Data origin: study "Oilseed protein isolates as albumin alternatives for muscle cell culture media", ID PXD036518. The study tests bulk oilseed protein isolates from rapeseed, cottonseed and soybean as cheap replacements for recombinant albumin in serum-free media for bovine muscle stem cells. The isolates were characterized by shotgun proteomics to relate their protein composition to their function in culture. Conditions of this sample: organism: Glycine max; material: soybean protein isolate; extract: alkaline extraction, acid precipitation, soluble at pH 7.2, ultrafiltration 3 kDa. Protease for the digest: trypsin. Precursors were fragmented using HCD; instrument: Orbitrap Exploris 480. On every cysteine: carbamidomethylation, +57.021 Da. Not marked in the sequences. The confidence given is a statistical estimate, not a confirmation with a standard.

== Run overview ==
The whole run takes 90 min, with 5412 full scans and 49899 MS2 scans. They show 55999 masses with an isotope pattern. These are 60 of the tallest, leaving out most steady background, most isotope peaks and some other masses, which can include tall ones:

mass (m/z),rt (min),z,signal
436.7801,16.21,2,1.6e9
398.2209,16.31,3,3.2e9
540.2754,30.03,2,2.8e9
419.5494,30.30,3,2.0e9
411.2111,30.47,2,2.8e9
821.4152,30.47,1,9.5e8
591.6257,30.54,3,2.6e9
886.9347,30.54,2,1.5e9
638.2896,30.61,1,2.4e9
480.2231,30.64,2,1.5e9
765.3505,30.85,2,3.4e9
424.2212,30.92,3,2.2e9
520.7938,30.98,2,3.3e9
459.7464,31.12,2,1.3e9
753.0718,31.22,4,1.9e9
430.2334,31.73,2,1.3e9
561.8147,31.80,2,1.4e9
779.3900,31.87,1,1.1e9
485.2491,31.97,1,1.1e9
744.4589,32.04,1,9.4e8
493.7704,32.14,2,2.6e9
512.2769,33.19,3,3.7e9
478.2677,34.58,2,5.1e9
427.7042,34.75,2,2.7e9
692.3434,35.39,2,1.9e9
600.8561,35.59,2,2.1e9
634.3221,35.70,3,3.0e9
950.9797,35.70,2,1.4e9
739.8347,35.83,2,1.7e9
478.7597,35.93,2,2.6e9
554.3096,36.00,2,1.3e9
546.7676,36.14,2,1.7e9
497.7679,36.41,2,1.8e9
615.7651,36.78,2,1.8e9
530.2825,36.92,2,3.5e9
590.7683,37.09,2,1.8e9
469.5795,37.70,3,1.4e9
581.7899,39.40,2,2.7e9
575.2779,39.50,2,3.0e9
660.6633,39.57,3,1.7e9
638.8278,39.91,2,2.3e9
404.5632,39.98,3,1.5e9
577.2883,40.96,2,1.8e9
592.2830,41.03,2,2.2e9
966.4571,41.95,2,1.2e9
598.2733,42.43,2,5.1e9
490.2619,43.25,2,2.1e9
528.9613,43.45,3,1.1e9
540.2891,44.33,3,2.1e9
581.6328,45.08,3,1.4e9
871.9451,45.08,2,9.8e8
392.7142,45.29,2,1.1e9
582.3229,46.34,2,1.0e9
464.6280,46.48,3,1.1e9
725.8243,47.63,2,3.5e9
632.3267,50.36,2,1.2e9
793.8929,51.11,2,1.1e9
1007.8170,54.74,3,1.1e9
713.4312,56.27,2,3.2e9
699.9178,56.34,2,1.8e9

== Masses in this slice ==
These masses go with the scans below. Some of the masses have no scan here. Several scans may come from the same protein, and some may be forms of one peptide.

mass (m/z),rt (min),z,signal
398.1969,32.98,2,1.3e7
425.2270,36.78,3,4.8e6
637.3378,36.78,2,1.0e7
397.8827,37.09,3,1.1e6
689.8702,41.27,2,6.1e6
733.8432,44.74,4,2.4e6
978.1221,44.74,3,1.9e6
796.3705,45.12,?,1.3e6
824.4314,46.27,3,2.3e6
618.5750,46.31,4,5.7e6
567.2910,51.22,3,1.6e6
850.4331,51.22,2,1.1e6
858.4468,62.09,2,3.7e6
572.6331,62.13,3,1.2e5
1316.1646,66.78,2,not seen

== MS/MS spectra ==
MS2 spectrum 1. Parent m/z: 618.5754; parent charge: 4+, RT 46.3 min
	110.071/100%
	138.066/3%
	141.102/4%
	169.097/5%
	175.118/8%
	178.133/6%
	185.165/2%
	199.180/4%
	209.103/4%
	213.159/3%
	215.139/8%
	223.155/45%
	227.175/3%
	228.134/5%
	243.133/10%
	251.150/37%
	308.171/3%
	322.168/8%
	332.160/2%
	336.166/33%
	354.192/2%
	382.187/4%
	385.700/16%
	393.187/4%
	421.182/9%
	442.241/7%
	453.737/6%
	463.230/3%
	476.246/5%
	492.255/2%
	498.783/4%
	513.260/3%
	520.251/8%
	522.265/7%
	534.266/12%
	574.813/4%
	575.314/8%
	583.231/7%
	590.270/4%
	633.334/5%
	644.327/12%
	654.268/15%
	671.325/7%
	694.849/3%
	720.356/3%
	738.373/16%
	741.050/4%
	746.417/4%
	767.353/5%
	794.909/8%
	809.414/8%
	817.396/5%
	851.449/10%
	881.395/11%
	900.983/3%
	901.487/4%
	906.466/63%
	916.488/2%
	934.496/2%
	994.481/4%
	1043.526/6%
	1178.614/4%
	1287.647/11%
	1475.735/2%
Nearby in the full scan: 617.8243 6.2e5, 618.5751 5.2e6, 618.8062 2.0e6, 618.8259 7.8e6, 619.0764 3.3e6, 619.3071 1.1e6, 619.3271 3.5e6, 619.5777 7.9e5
Possible identities:
  HIPDAHVIISTPFHPAYVTAER | secure
Ion assignments: 175.12 -> y1+; 476.25 -> y4+; 575.31 -> y5+; 738.37 -> y6+; 809.41 -> y7+; 906.47 -> y8+; 453.74 -> y8++; 1043.53 -> y9+; 522.27 -> y9++; 1287.65 -> y11+; 644.33 -> y11++; 694.85 -> y12++; 1475.74 -> y13+; 794.91 -> y14++; 851.45 -> y15++; 900.98 -> y16++; 741.05 -> y20+++; 251.15 -> b2+; 463.23 -> b4+; 534.27 -> b5+; 671.33 -> b6+; 336.17 -> b6++; 385.70 -> b7++; 442.24 -> b8++; 498.78 -> b9++; 513.26 -> y9-H2O++; 223.16 -> a2+; 141.10 -> int. PA-CO; 169.10 -> int. PA; 185.17 -> int. VI-CO; 199.18 -> int. II-CO; 209.10 -> int. AH; 213.16 -> int. VI; 227.18 -> int. II; 308.17 -> int. AHV; 332.16 -> int. PAY; 382.19 -> int. PFH; 421.18 -> int. PDAH; 520.25 -> int. PDAHV; 633.33 -> int. PDAHVI; 110.07 -> immonium H; 901.49 -> y16++ M+1
Another precursor seems to contribute: ELINLATM[+15.9949]CR [z=2] - 243.13 -> b2+; 583.23 -> y4+; 654.27 -> y5+; 767.35 -> y6+; 881.40 -> y7+; 994.48 -> y8+

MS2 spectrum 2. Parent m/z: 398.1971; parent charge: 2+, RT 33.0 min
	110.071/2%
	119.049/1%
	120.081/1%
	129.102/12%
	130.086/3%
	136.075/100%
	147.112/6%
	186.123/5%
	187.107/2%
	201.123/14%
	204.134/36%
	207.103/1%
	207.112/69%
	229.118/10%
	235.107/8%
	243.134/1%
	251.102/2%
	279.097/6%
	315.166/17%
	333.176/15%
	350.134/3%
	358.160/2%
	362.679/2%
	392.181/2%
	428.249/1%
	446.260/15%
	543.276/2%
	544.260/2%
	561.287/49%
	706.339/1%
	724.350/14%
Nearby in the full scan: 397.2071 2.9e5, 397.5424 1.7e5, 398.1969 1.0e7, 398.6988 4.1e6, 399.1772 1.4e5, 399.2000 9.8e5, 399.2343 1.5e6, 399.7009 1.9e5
Possible identities:
  AYDLEGK | secure
Ion assignments: 147.11 -> y1+; 204.13 -> y2+; 333.18 -> y3+; 446.26 -> y4+; 561.29 -> y5+; 724.35 -> y6+; 362.68 -> y6++; 235.11 -> b2+; 350.13 -> b3+; 129.10 -> y1-H2O+; 130.09 -> y1-NH3+; 186.12 -> y2-H2O+; 187.11 -> y2-NH3+; 315.17 -> y3-H2O+; 428.25 -> y4-H2O+; 543.28 -> y5-H2O+; 544.26 -> y5-NH3+; 706.34 -> y6-H2O+; 207.11 -> a2+; 201.12 -> int. DL-CO; 229.12 -> int. DL; 243.13 -> int. LE; 251.10 -> int. YD-CO; 279.10 -> int. YD; 358.16 -> int. DLE; 392.18 -> int. YDL; 136.08 -> immonium Y

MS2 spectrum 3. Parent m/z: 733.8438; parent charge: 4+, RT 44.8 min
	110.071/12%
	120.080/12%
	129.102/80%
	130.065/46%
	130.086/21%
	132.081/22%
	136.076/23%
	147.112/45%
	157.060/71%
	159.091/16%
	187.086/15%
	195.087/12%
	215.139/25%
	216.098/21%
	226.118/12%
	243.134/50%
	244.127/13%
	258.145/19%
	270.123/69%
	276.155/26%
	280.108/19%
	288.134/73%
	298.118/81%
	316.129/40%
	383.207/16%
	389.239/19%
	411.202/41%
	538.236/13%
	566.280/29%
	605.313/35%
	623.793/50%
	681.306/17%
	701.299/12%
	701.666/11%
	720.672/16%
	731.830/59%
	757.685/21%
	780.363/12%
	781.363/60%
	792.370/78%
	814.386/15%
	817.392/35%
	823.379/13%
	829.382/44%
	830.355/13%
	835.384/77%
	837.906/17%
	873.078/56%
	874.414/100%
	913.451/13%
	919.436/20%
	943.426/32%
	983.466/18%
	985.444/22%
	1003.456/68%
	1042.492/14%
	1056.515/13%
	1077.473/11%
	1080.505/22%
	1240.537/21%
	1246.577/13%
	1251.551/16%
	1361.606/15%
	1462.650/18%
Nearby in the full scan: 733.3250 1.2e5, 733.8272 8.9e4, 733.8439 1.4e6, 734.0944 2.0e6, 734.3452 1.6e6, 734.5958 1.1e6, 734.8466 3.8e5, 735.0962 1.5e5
Possible identities:
  EWLESQGHQYIVTDDKEGPDSELEK | secure
Ion assignments: 147.11 -> y1+; 276.16 -> y2+; 389.24 -> y3+; 605.31 -> y5+; 817.39 -> y7+; 874.41 -> y8+; 1003.46 -> y9+; 566.28 -> y10++; 1246.58 -> y11+; 623.79 -> y11++; 1361.61 -> y12+; 681.31 -> y12++; 1462.65 -> y13+; 731.83 -> y13++; 781.36 -> y14++; 837.91 -> y15++; 919.44 -> y16++; 983.47 -> y17++; 701.67 -> y18+++; 1080.51 -> y19++; 720.67 -> y19+++; 792.37 -> y21+++; 835.38 -> y22+++; 873.08 -> y23+++; 316.13 -> b2+; 129.10 -> y1-H2O+; 130.09 -> y1-NH3+; 258.15 -> y2-H2O+; 985.44 -> y9-H2O+; 298.12 -> b2-H2O+; 411.20 -> b3-H2O+; 1077.47 -> b9-H2O+; 1240.54 -> b10-H2O+; 288.13 -> a2+; 195.09 -> int. GH; 215.14 -> int. LE-CO; 216.10 -> int. SQ; 243.13 -> int. LE; 244.13 -> int. DK; 110.07 -> immonium H; 136.08 -> immonium Y; 159.09 -> immonium W

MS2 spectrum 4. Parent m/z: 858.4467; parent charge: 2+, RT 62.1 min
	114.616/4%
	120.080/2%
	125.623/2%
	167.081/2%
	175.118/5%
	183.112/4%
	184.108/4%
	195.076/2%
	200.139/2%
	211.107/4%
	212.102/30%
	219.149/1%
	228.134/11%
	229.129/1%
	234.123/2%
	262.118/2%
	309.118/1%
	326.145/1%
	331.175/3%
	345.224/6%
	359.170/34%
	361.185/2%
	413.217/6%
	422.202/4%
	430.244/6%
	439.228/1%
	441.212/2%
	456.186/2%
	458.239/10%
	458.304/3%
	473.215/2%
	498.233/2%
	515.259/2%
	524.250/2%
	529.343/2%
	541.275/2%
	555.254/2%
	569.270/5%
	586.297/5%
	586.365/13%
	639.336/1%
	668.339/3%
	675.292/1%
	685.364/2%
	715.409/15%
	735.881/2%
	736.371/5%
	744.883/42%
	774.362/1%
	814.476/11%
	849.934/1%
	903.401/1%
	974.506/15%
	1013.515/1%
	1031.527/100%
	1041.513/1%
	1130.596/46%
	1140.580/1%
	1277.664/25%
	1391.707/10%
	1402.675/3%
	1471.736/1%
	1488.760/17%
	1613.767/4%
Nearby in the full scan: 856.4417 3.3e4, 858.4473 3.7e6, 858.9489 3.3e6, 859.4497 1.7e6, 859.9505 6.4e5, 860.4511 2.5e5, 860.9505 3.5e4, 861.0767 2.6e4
Possible identities:
  LNPNFVGCVEGALGIR | secure
Ion assignments: 175.12 -> y1+; 345.22 -> y3+; 458.30 -> y4+; 529.34 -> y5+; 586.37 -> y6+; 715.41 -> y7+; 814.48 -> y8+; 974.51 -> y9+; 1031.53 -> y10+; 1130.60 -> y11+; 1277.66 -> y12+; 639.34 -> y12++; 1391.71 -> y13+; 1488.76 -> y14+; 744.88 -> y14++; 228.13 -> b2+; 439.23 -> b4+; 586.30 -> b5+; 685.36 -> b6+; 1013.52 -> y10-H2O+; 1471.74 -> y14-NH3+; 735.88 -> y14-H2O++; 736.37 -> y14-NH3++; 211.11 -> b2-NH3+; 422.20 -> b4-NH3+; 569.27 -> b5-NH3+; 668.34 -> b6-NH3+; 200.14 -> a2+; 849.93 -> parent-NH3++; 184.11 -> int. NP-CO; 212.10 -> int. NP; 234.12 -> int. NF-CO; 262.12 -> int. NF; 326.15 -> int. NPN; 359.17 -> int. PNF; 361.19 -> int. NFV; 458.24 -> int. PNFV; 473.22 -> int. NPNF; 515.26 -> int. PNFVG; 675.29 -> int. PNFVGC; 120.08 -> immonium F

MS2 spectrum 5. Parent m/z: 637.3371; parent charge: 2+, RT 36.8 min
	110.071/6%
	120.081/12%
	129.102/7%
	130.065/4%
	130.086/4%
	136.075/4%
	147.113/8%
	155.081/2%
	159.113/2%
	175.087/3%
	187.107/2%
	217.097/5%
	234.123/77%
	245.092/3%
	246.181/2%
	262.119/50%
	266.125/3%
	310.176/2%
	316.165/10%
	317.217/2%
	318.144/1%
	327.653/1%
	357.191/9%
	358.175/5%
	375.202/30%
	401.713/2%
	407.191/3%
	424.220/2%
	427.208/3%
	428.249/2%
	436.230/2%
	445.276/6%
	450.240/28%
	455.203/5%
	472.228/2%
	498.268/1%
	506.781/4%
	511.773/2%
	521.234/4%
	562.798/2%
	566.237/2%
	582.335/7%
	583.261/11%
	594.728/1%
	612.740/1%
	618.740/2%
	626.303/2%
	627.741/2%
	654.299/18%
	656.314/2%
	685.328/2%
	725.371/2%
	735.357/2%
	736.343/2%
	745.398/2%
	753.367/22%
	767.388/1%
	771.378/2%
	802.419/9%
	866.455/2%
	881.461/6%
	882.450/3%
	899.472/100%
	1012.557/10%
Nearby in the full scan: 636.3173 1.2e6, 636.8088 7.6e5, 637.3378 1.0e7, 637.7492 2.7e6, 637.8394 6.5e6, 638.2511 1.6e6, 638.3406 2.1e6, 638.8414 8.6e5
Possible identities:
  NFLPGYHQAVK | secure
Ion assignments: 147.11 -> y1+; 246.18 -> y2+; 317.22 -> y3+; 445.28 -> y4+; 582.34 -> y5+; 745.40 -> y6+; 802.42 -> y7+; 401.71 -> y7++; 899.47 -> y8+; 450.24 -> y8++; 1012.56 -> y9+; 506.78 -> y9++; 262.12 -> b2+; 375.20 -> b3+; 129.10 -> y1-H2O+; 130.09 -> y1-NH3+; 428.25 -> y4-NH3+; 882.45 -> y8-NH3+; 498.27 -> y9-NH3++; 245.09 -> b2-NH3+; 357.19 -> b3-H2O+; 358.18 -> b3-NH3+; 234.12 -> a2+; 155.08 -> int. PG; 266.13 -> int. HQ; 318.14 -> int. PGY; 436.23 -> int. HQAV; 455.20 -> int. PGYH; 583.26 -> int. PGYHQ; 654.30 -> int. PGYHQA; 110.07 -> immonium H; 120.08 -> immonium F; 136.08 -> immonium Y

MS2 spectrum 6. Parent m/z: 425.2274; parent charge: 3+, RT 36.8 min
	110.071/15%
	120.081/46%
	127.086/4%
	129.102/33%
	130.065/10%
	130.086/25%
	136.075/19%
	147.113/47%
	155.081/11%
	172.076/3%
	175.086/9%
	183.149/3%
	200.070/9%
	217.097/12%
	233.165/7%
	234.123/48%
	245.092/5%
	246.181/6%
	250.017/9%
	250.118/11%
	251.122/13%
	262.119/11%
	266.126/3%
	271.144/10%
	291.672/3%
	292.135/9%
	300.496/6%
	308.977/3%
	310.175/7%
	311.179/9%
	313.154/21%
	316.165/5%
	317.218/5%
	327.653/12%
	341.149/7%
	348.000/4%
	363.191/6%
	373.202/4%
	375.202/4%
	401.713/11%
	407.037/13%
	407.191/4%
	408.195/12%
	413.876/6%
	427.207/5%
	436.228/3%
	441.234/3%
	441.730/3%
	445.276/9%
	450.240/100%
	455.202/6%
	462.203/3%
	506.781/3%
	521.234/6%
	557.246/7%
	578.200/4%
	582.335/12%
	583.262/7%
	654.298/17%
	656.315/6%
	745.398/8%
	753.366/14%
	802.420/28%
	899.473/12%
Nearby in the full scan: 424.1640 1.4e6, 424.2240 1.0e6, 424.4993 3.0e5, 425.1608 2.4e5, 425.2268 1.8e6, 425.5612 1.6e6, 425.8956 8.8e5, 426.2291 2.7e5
The same neutral mass as scan 5, in a different charge state and at about the same time. Shared peaks include scan 5's y4+, y5+, y6+, y7+, y7++, y8+, y8++ and y9++.
Possible identities:
  NFLPGYHQAVK | secure
Ion assignments: 147.11 -> y1+; 246.18 -> y2+; 317.22 -> y3+; 445.28 -> y4+; 582.34 -> y5+; 291.67 -> y5++; 745.40 -> y6+; 373.20 -> y6++; 802.42 -> y7+; 401.71 -> y7++; 899.47 -> y8+; 450.24 -> y8++; 300.50 -> y8+++; 506.78 -> y9++; 262.12 -> b2+; 375.20 -> b3+; 129.10 -> y1-H2O+; 130.09 -> y1-NH3+; 441.73 -> y8-NH3++; 245.09 -> b2-NH3+; 234.12 -> a2+; 127.09 -> int. PG-CO; 155.08 -> int. PG; 266.13 -> int. HQ; 436.23 -> int. HQAV; 455.20 -> int. PGYH; 583.26 -> int. PGYHQ; 654.30 -> int. PGYHQA; 110.07 -> immonium H; 120.08 -> immonium F; 136.08 -> immonium Y

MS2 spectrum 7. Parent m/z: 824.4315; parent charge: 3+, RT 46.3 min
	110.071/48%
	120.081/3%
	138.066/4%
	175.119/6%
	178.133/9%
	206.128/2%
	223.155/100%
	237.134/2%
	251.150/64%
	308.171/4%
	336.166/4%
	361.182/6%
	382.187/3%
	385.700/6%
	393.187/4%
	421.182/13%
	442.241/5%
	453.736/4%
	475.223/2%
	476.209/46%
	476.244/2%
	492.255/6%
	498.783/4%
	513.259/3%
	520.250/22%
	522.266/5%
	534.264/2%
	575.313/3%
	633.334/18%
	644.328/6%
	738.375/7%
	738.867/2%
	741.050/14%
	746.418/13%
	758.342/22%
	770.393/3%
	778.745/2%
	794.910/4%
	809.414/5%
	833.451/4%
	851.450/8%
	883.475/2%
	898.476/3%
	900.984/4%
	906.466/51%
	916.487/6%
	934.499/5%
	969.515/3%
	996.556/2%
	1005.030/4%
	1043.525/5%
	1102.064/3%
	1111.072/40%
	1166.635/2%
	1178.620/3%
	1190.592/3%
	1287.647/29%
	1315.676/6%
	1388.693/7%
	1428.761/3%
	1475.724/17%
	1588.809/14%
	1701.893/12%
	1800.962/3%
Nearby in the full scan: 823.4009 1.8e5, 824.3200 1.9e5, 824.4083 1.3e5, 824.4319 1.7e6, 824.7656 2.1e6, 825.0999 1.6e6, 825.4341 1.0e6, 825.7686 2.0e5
The same neutral mass as scan 1, at another charge and at about the same time. Recurring here: that scan's y9++, y11+, y11++, y13+, y14++, y15++, y16++ and y20+++.
Possible identities:
  HIPDAHVIISTPFHPAYVTAER | secure
Ion assignments: 175.12 -> y1+; 476.24 -> y4+; 575.31 -> y5+; 738.38 -> y6+; 809.41 -> y7+; 906.47 -> y8+; 453.74 -> y8++; 1043.53 -> y9+; 522.27 -> y9++; 1190.59 -> y10+; 1287.65 -> y11+; 644.33 -> y11++; 1388.69 -> y12+; 1475.72 -> y13+; 1588.81 -> y14+; 794.91 -> y14++; 1701.89 -> y15+; 851.45 -> y15++; 1800.96 -> y16+; 900.98 -> y16++; 969.52 -> y17++; 1005.03 -> y18++; 1111.07 -> y20++; 741.05 -> y20+++; 778.75 -> y21+++; 251.15 -> b2+; 534.26 -> b5+; 336.17 -> b6++; 770.39 -> b7+; 385.70 -> b7++; 883.48 -> b8+; 442.24 -> b8++; 996.56 -> b9+; 498.78 -> b9++; 1428.76 -> b13+; 361.18 -> y6-NH3++; 513.26 -> y9-H2O++; 1102.06 -> y20-H2O++; 1166.64 -> b11-H2O+; 223.16 -> a2+; 237.13 -> int. HV; 308.17 -> int. AHV; 382.19 -> int. PFH; 421.18 -> int. PDAH; 520.25 -> int. PDAHV; 633.33 -> int. PDAHVI; 110.07 -> immonium H; 120.08 -> immonium F

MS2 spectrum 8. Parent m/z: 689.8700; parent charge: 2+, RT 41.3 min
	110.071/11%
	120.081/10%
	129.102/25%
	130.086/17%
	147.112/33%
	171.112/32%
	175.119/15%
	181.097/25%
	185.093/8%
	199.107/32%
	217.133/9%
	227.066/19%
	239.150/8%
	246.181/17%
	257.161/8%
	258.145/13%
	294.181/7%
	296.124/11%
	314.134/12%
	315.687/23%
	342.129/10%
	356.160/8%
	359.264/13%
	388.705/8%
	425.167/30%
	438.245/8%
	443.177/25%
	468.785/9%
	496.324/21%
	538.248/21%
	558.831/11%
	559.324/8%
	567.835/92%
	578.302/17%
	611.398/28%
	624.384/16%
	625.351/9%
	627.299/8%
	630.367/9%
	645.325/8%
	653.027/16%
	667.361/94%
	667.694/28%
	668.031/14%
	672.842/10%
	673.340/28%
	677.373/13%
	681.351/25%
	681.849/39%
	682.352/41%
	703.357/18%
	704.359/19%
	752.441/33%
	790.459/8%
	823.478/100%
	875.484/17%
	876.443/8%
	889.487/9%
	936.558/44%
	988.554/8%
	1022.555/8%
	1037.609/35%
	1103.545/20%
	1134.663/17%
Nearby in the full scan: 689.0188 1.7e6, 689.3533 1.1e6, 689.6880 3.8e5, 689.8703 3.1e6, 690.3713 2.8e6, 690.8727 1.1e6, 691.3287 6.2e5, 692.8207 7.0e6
Possible identities:
  [+42.0106]-SDPTLAQQHLVK | secure
Ion assignments: 147.11 -> y1+; 246.18 -> y2+; 359.26 -> y3+; 496.32 -> y4+; 624.38 -> y5+; 752.44 -> y6+; 823.48 -> y7+; 936.56 -> y8+; 468.79 -> y8++; 1037.61 -> y9+; 1134.66 -> y10+; 567.84 -> y10++; 625.35 -> y11++; 342.13 -> b3+; 443.18 -> b4+; 627.30 -> b6+; 129.10 -> y1-H2O+; 130.09 -> y1-NH3+; 558.83 -> y10-H2O++; 559.32 -> y10-NH3++; 227.07 -> b2-H2O+; 425.17 -> b4-H2O+; 538.25 -> b5-H2O+; 314.13 -> a3+; 681.35 -> parent-NH3++; 171.11 -> int. PT-CO; 181.10 -> int. PT-H2O; 199.11 -> int. PT; 110.07 -> immonium H; 681.85 -> parent-NH3++ M+1; 682.35 -> parent-NH3++ M+2

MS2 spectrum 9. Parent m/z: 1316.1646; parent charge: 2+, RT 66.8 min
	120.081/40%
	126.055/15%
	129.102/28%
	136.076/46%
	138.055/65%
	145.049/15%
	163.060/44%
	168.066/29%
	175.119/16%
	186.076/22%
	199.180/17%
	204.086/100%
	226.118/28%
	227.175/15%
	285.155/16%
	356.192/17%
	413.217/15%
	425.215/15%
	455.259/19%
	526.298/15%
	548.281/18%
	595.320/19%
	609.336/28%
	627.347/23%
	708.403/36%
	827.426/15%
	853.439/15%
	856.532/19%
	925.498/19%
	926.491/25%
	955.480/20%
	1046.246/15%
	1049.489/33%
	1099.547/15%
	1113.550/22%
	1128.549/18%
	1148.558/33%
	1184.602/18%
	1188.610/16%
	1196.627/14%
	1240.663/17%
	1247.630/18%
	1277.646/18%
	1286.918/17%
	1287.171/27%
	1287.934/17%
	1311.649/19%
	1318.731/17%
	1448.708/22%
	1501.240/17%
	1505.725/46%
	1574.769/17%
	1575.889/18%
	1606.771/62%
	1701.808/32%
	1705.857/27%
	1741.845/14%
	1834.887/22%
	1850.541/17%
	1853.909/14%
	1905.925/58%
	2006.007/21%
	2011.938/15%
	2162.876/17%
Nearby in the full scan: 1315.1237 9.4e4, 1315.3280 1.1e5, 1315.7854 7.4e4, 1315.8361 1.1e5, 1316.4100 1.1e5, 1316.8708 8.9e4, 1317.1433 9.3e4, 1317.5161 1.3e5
Possible identities:
  AAAAAGLTVAEVTGSNVVSVAEDELMR | secure
Ion assignments: 175.12 -> y1+; 548.28 -> y4+; 1049.49 -> y9+; 1148.56 -> y10+; 1247.63 -> y11+; 1448.71 -> y13+; 1505.73 -> y14+; 1606.77 -> y15+; 1705.86 -> y16+; 1834.89 -> y17+; 1905.93 -> y18+; 285.16 -> b4+; 356.19 -> b5+; 413.22 -> b6+; 526.30 -> b7+; 627.35 -> b8+; 926.49 -> b11+; 609.34 -> b8-H2O+; 708.40 -> b9-H2O+

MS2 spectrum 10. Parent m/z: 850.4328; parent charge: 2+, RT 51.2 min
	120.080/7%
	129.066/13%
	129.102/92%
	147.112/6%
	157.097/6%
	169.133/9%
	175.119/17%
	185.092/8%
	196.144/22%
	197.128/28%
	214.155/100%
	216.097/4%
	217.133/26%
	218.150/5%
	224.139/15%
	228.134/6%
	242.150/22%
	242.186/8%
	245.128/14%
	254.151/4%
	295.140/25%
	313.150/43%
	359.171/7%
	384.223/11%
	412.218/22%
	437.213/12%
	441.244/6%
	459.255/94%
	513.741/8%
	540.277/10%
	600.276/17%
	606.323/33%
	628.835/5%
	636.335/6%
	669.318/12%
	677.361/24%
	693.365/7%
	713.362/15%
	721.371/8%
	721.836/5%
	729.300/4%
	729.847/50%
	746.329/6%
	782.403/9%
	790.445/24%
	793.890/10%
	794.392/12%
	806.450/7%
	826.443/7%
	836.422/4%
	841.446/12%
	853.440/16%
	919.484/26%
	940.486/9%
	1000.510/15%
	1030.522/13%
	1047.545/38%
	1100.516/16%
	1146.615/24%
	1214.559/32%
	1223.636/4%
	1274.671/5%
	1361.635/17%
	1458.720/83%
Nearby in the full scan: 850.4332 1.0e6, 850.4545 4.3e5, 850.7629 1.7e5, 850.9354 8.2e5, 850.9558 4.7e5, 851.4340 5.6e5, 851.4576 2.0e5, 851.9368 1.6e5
Possible identities:
  LKPFNCNLLYFDR | secure
Ion assignments: 175.12 -> y1+; 437.21 -> y3+; 600.28 -> y4+; 713.36 -> y5+; 826.44 -> y6+; 940.49 -> y7+; 1100.52 -> y8+; 1214.56 -> y9+; 1361.64 -> y10+; 729.85 -> y11++; 793.89 -> y12++; 242.19 -> b2+; 120.08 -> immonium F; 794.39 -> y12++ M+1

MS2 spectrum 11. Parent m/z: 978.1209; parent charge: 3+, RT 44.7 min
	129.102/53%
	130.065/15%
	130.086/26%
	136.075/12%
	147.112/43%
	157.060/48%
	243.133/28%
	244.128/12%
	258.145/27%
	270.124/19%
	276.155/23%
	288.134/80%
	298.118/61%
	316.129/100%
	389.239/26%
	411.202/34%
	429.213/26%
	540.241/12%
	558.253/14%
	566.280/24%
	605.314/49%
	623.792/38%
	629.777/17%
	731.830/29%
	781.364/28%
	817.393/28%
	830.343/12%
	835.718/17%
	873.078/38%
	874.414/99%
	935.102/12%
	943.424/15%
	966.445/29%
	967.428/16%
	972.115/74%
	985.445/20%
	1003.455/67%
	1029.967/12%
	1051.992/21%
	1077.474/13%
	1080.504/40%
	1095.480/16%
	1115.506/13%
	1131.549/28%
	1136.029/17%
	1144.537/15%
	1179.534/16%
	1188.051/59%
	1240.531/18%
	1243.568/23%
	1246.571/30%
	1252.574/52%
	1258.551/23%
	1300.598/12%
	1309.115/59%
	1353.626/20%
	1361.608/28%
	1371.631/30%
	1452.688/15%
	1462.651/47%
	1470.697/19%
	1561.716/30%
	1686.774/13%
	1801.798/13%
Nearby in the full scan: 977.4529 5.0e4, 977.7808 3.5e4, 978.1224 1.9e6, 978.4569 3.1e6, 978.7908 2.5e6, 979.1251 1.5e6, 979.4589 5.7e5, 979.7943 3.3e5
Same neutral mass as scan 3, at another charge and at about the same time. Recurring here: that scan's y11+, y11++, y12+, y13+, y13++, y14++, y19++ and y23+++.
Possible identities:
  EWLESQGHQYIVTDDKEGPDSELEK | secure
Ion assignments: 147.11 -> y1+; 276.16 -> y2+; 389.24 -> y3+; 605.31 -> y5+; 817.39 -> y7+; 874.41 -> y8+; 1003.46 -> y9+; 1131.55 -> y10+; 566.28 -> y10++; 1246.57 -> y11+; 623.79 -> y11++; 1361.61 -> y12+; 1462.65 -> y13+; 731.83 -> y13++; 1561.72 -> y14+; 781.36 -> y14++; 1051.99 -> y18++; 1080.50 -> y19++; 1144.54 -> y20++; 1188.05 -> y21++; 1252.57 -> y22++; 1309.12 -> y23++; 873.08 -> y23+++; 935.10 -> y24+++; 316.13 -> b2+; 429.21 -> b3+; 558.25 -> b4+; 967.43 -> b8+; 1095.48 -> b9+; 1258.55 -> b10+; 629.78 -> b10++; 1371.63 -> b11+; 1470.70 -> b12+; 1686.77 -> b14+; 1801.80 -> b15+; 1029.97 -> b17++; 129.10 -> y1-H2O+; 130.09 -> y1-NH3+; 258.15 -> y2-H2O+; 985.45 -> y9-H2O+; 1136.03 -> y20-NH3++; 1179.53 -> y21-NH3++; 1243.57 -> y22-H2O++; 1300.60 -> y23-NH3++; 298.12 -> b2-H2O+; 411.20 -> b3-H2O+; 540.24 -> b4-H2O+; 1077.47 -> b9-H2O+; 1240.53 -> b10-H2O+; 1353.63 -> b11-H2O+; 1452.69 -> b12-H2O+; 288.13 -> a2+; 972.12 -> parent-H2O+++; 243.13 -> int. LE; 244.13 -> int. DK; 136.08 -> immonium Y

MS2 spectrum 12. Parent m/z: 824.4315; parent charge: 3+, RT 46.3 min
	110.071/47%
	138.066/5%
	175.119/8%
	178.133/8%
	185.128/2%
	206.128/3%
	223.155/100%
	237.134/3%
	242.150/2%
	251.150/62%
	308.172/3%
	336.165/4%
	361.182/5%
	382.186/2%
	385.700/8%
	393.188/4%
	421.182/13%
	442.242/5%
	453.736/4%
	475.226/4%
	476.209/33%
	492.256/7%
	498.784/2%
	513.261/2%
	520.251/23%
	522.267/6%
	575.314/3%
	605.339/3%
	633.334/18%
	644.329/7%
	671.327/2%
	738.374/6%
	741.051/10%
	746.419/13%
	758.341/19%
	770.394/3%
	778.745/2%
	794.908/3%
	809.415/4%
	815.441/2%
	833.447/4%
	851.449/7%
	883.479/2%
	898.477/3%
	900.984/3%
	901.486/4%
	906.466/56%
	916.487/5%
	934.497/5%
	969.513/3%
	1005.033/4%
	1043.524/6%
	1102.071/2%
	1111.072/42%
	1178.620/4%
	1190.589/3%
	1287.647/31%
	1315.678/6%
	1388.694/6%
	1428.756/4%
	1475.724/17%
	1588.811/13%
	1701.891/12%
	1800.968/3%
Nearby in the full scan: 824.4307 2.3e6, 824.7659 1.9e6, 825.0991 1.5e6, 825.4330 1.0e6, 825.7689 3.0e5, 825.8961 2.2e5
Same precursor as scan 7 and at about the same time. Recurring here: that scan's y15++, y16+, y16++, y17++, y18++, y20++, y20+++ and y21+++.
Possible identities:
  HIPDAHVIISTPFHPAYVTAER | secure
Ion assignments: 175.12 -> y1+; 575.31 -> y5+; 738.37 -> y6+; 809.42 -> y7+; 906.47 -> y8+; 453.74 -> y8++; 1043.52 -> y9+; 522.27 -> y9++; 1190.59 -> y10+; 1287.65 -> y11+; 644.33 -> y11++; 1388.69 -> y12+; 1475.72 -> y13+; 1588.81 -> y14+; 794.91 -> y14++; 1701.89 -> y15+; 851.45 -> y15++; 1800.97 -> y16+; 900.98 -> y16++; 969.51 -> y17++; 1005.03 -> y18++; 1111.07 -> y20++; 741.05 -> y20+++; 778.75 -> y21+++; 251.15 -> b2+; 671.33 -> b6+; 336.17 -> b6++; 770.39 -> b7+; 385.70 -> b7++; 883.48 -> b8+; 442.24 -> b8++; 498.78 -> b9++; 1428.76 -> b13+; 361.18 -> y6-NH3++; 513.26 -> y9-H2O++; 1102.07 -> y20-H2O++; 223.16 -> a2+; 237.13 -> int. HV; 308.17 -> int. AHV; 382.19 -> int. PFH; 421.18 -> int. PDAH; 520.25 -> int. PDAHV; 633.33 -> int. PDAHVI; 110.07 -> immonium H; 901.49 -> y16++ M+1

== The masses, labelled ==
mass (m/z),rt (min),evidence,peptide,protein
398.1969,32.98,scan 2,AYDLEGK,"Formate dehydrogenase, mitochondrial (I1N5S0)"
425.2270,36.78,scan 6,NFLPGYHQAVK,"a variant or close relative of Formate dehydrogenase, mitochondrial (I1N5S0)"
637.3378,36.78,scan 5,NFLPGYHQAVK,"a variant or close relative of Formate dehydrogenase, mitochondrial (I1N5S0)"
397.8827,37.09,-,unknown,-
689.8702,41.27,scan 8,[+42.0106]-SDPTLAQQHLVK,"Formate dehydrogenase, mitochondrial (I1N5S0)"
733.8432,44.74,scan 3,EWLESQGHQYIVTDDKEGPDSELEK,"Formate dehydrogenase, mitochondrial (I1N5S0)"
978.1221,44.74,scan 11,EWLESQGHQYIVTDDKEGPDSELEK,"Formate dehydrogenase, mitochondrial (I1N5S0)"
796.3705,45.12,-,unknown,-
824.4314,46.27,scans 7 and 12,HIPDAHVIISTPFHPAYVTAER,"Formate dehydrogenase, mitochondrial (I1N5S0)"
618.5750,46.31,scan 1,HIPDAHVIISTPFHPAYVTAER,"Formate dehydrogenase, mitochondrial (I1N5S0)"
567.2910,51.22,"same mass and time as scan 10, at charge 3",LKPFNCNLLYFDR,"a variant or close relative of Formate dehydrogenase, mitochondrial (I1N5S0)"
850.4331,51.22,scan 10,LKPFNCNLLYFDR,"a variant or close relative of Formate dehydrogenase, mitochondrial (I1N5S0)"
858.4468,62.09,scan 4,LNPNFVGCVEGALGIR,"Formate dehydrogenase, mitochondrial (I1N5S0)"
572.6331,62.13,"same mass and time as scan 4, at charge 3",LNPNFVGCVEGALGIR,"Formate dehydrogenase, mitochondrial (I1N5S0)"
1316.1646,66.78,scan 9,AAAAAGLTVAEVTGSNVVSVAEDELMR,"Formate dehydrogenase, mitochondrial (I1N5S0)"

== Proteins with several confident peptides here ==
- Scans 1, 2, 3, 4, 5, 6, 7, 8, 9, 10, 11 and 12: 8 peptides of Formate dehydrogenase, mitochondrial (LOC100797606, I1N5S0) or of its close relatives.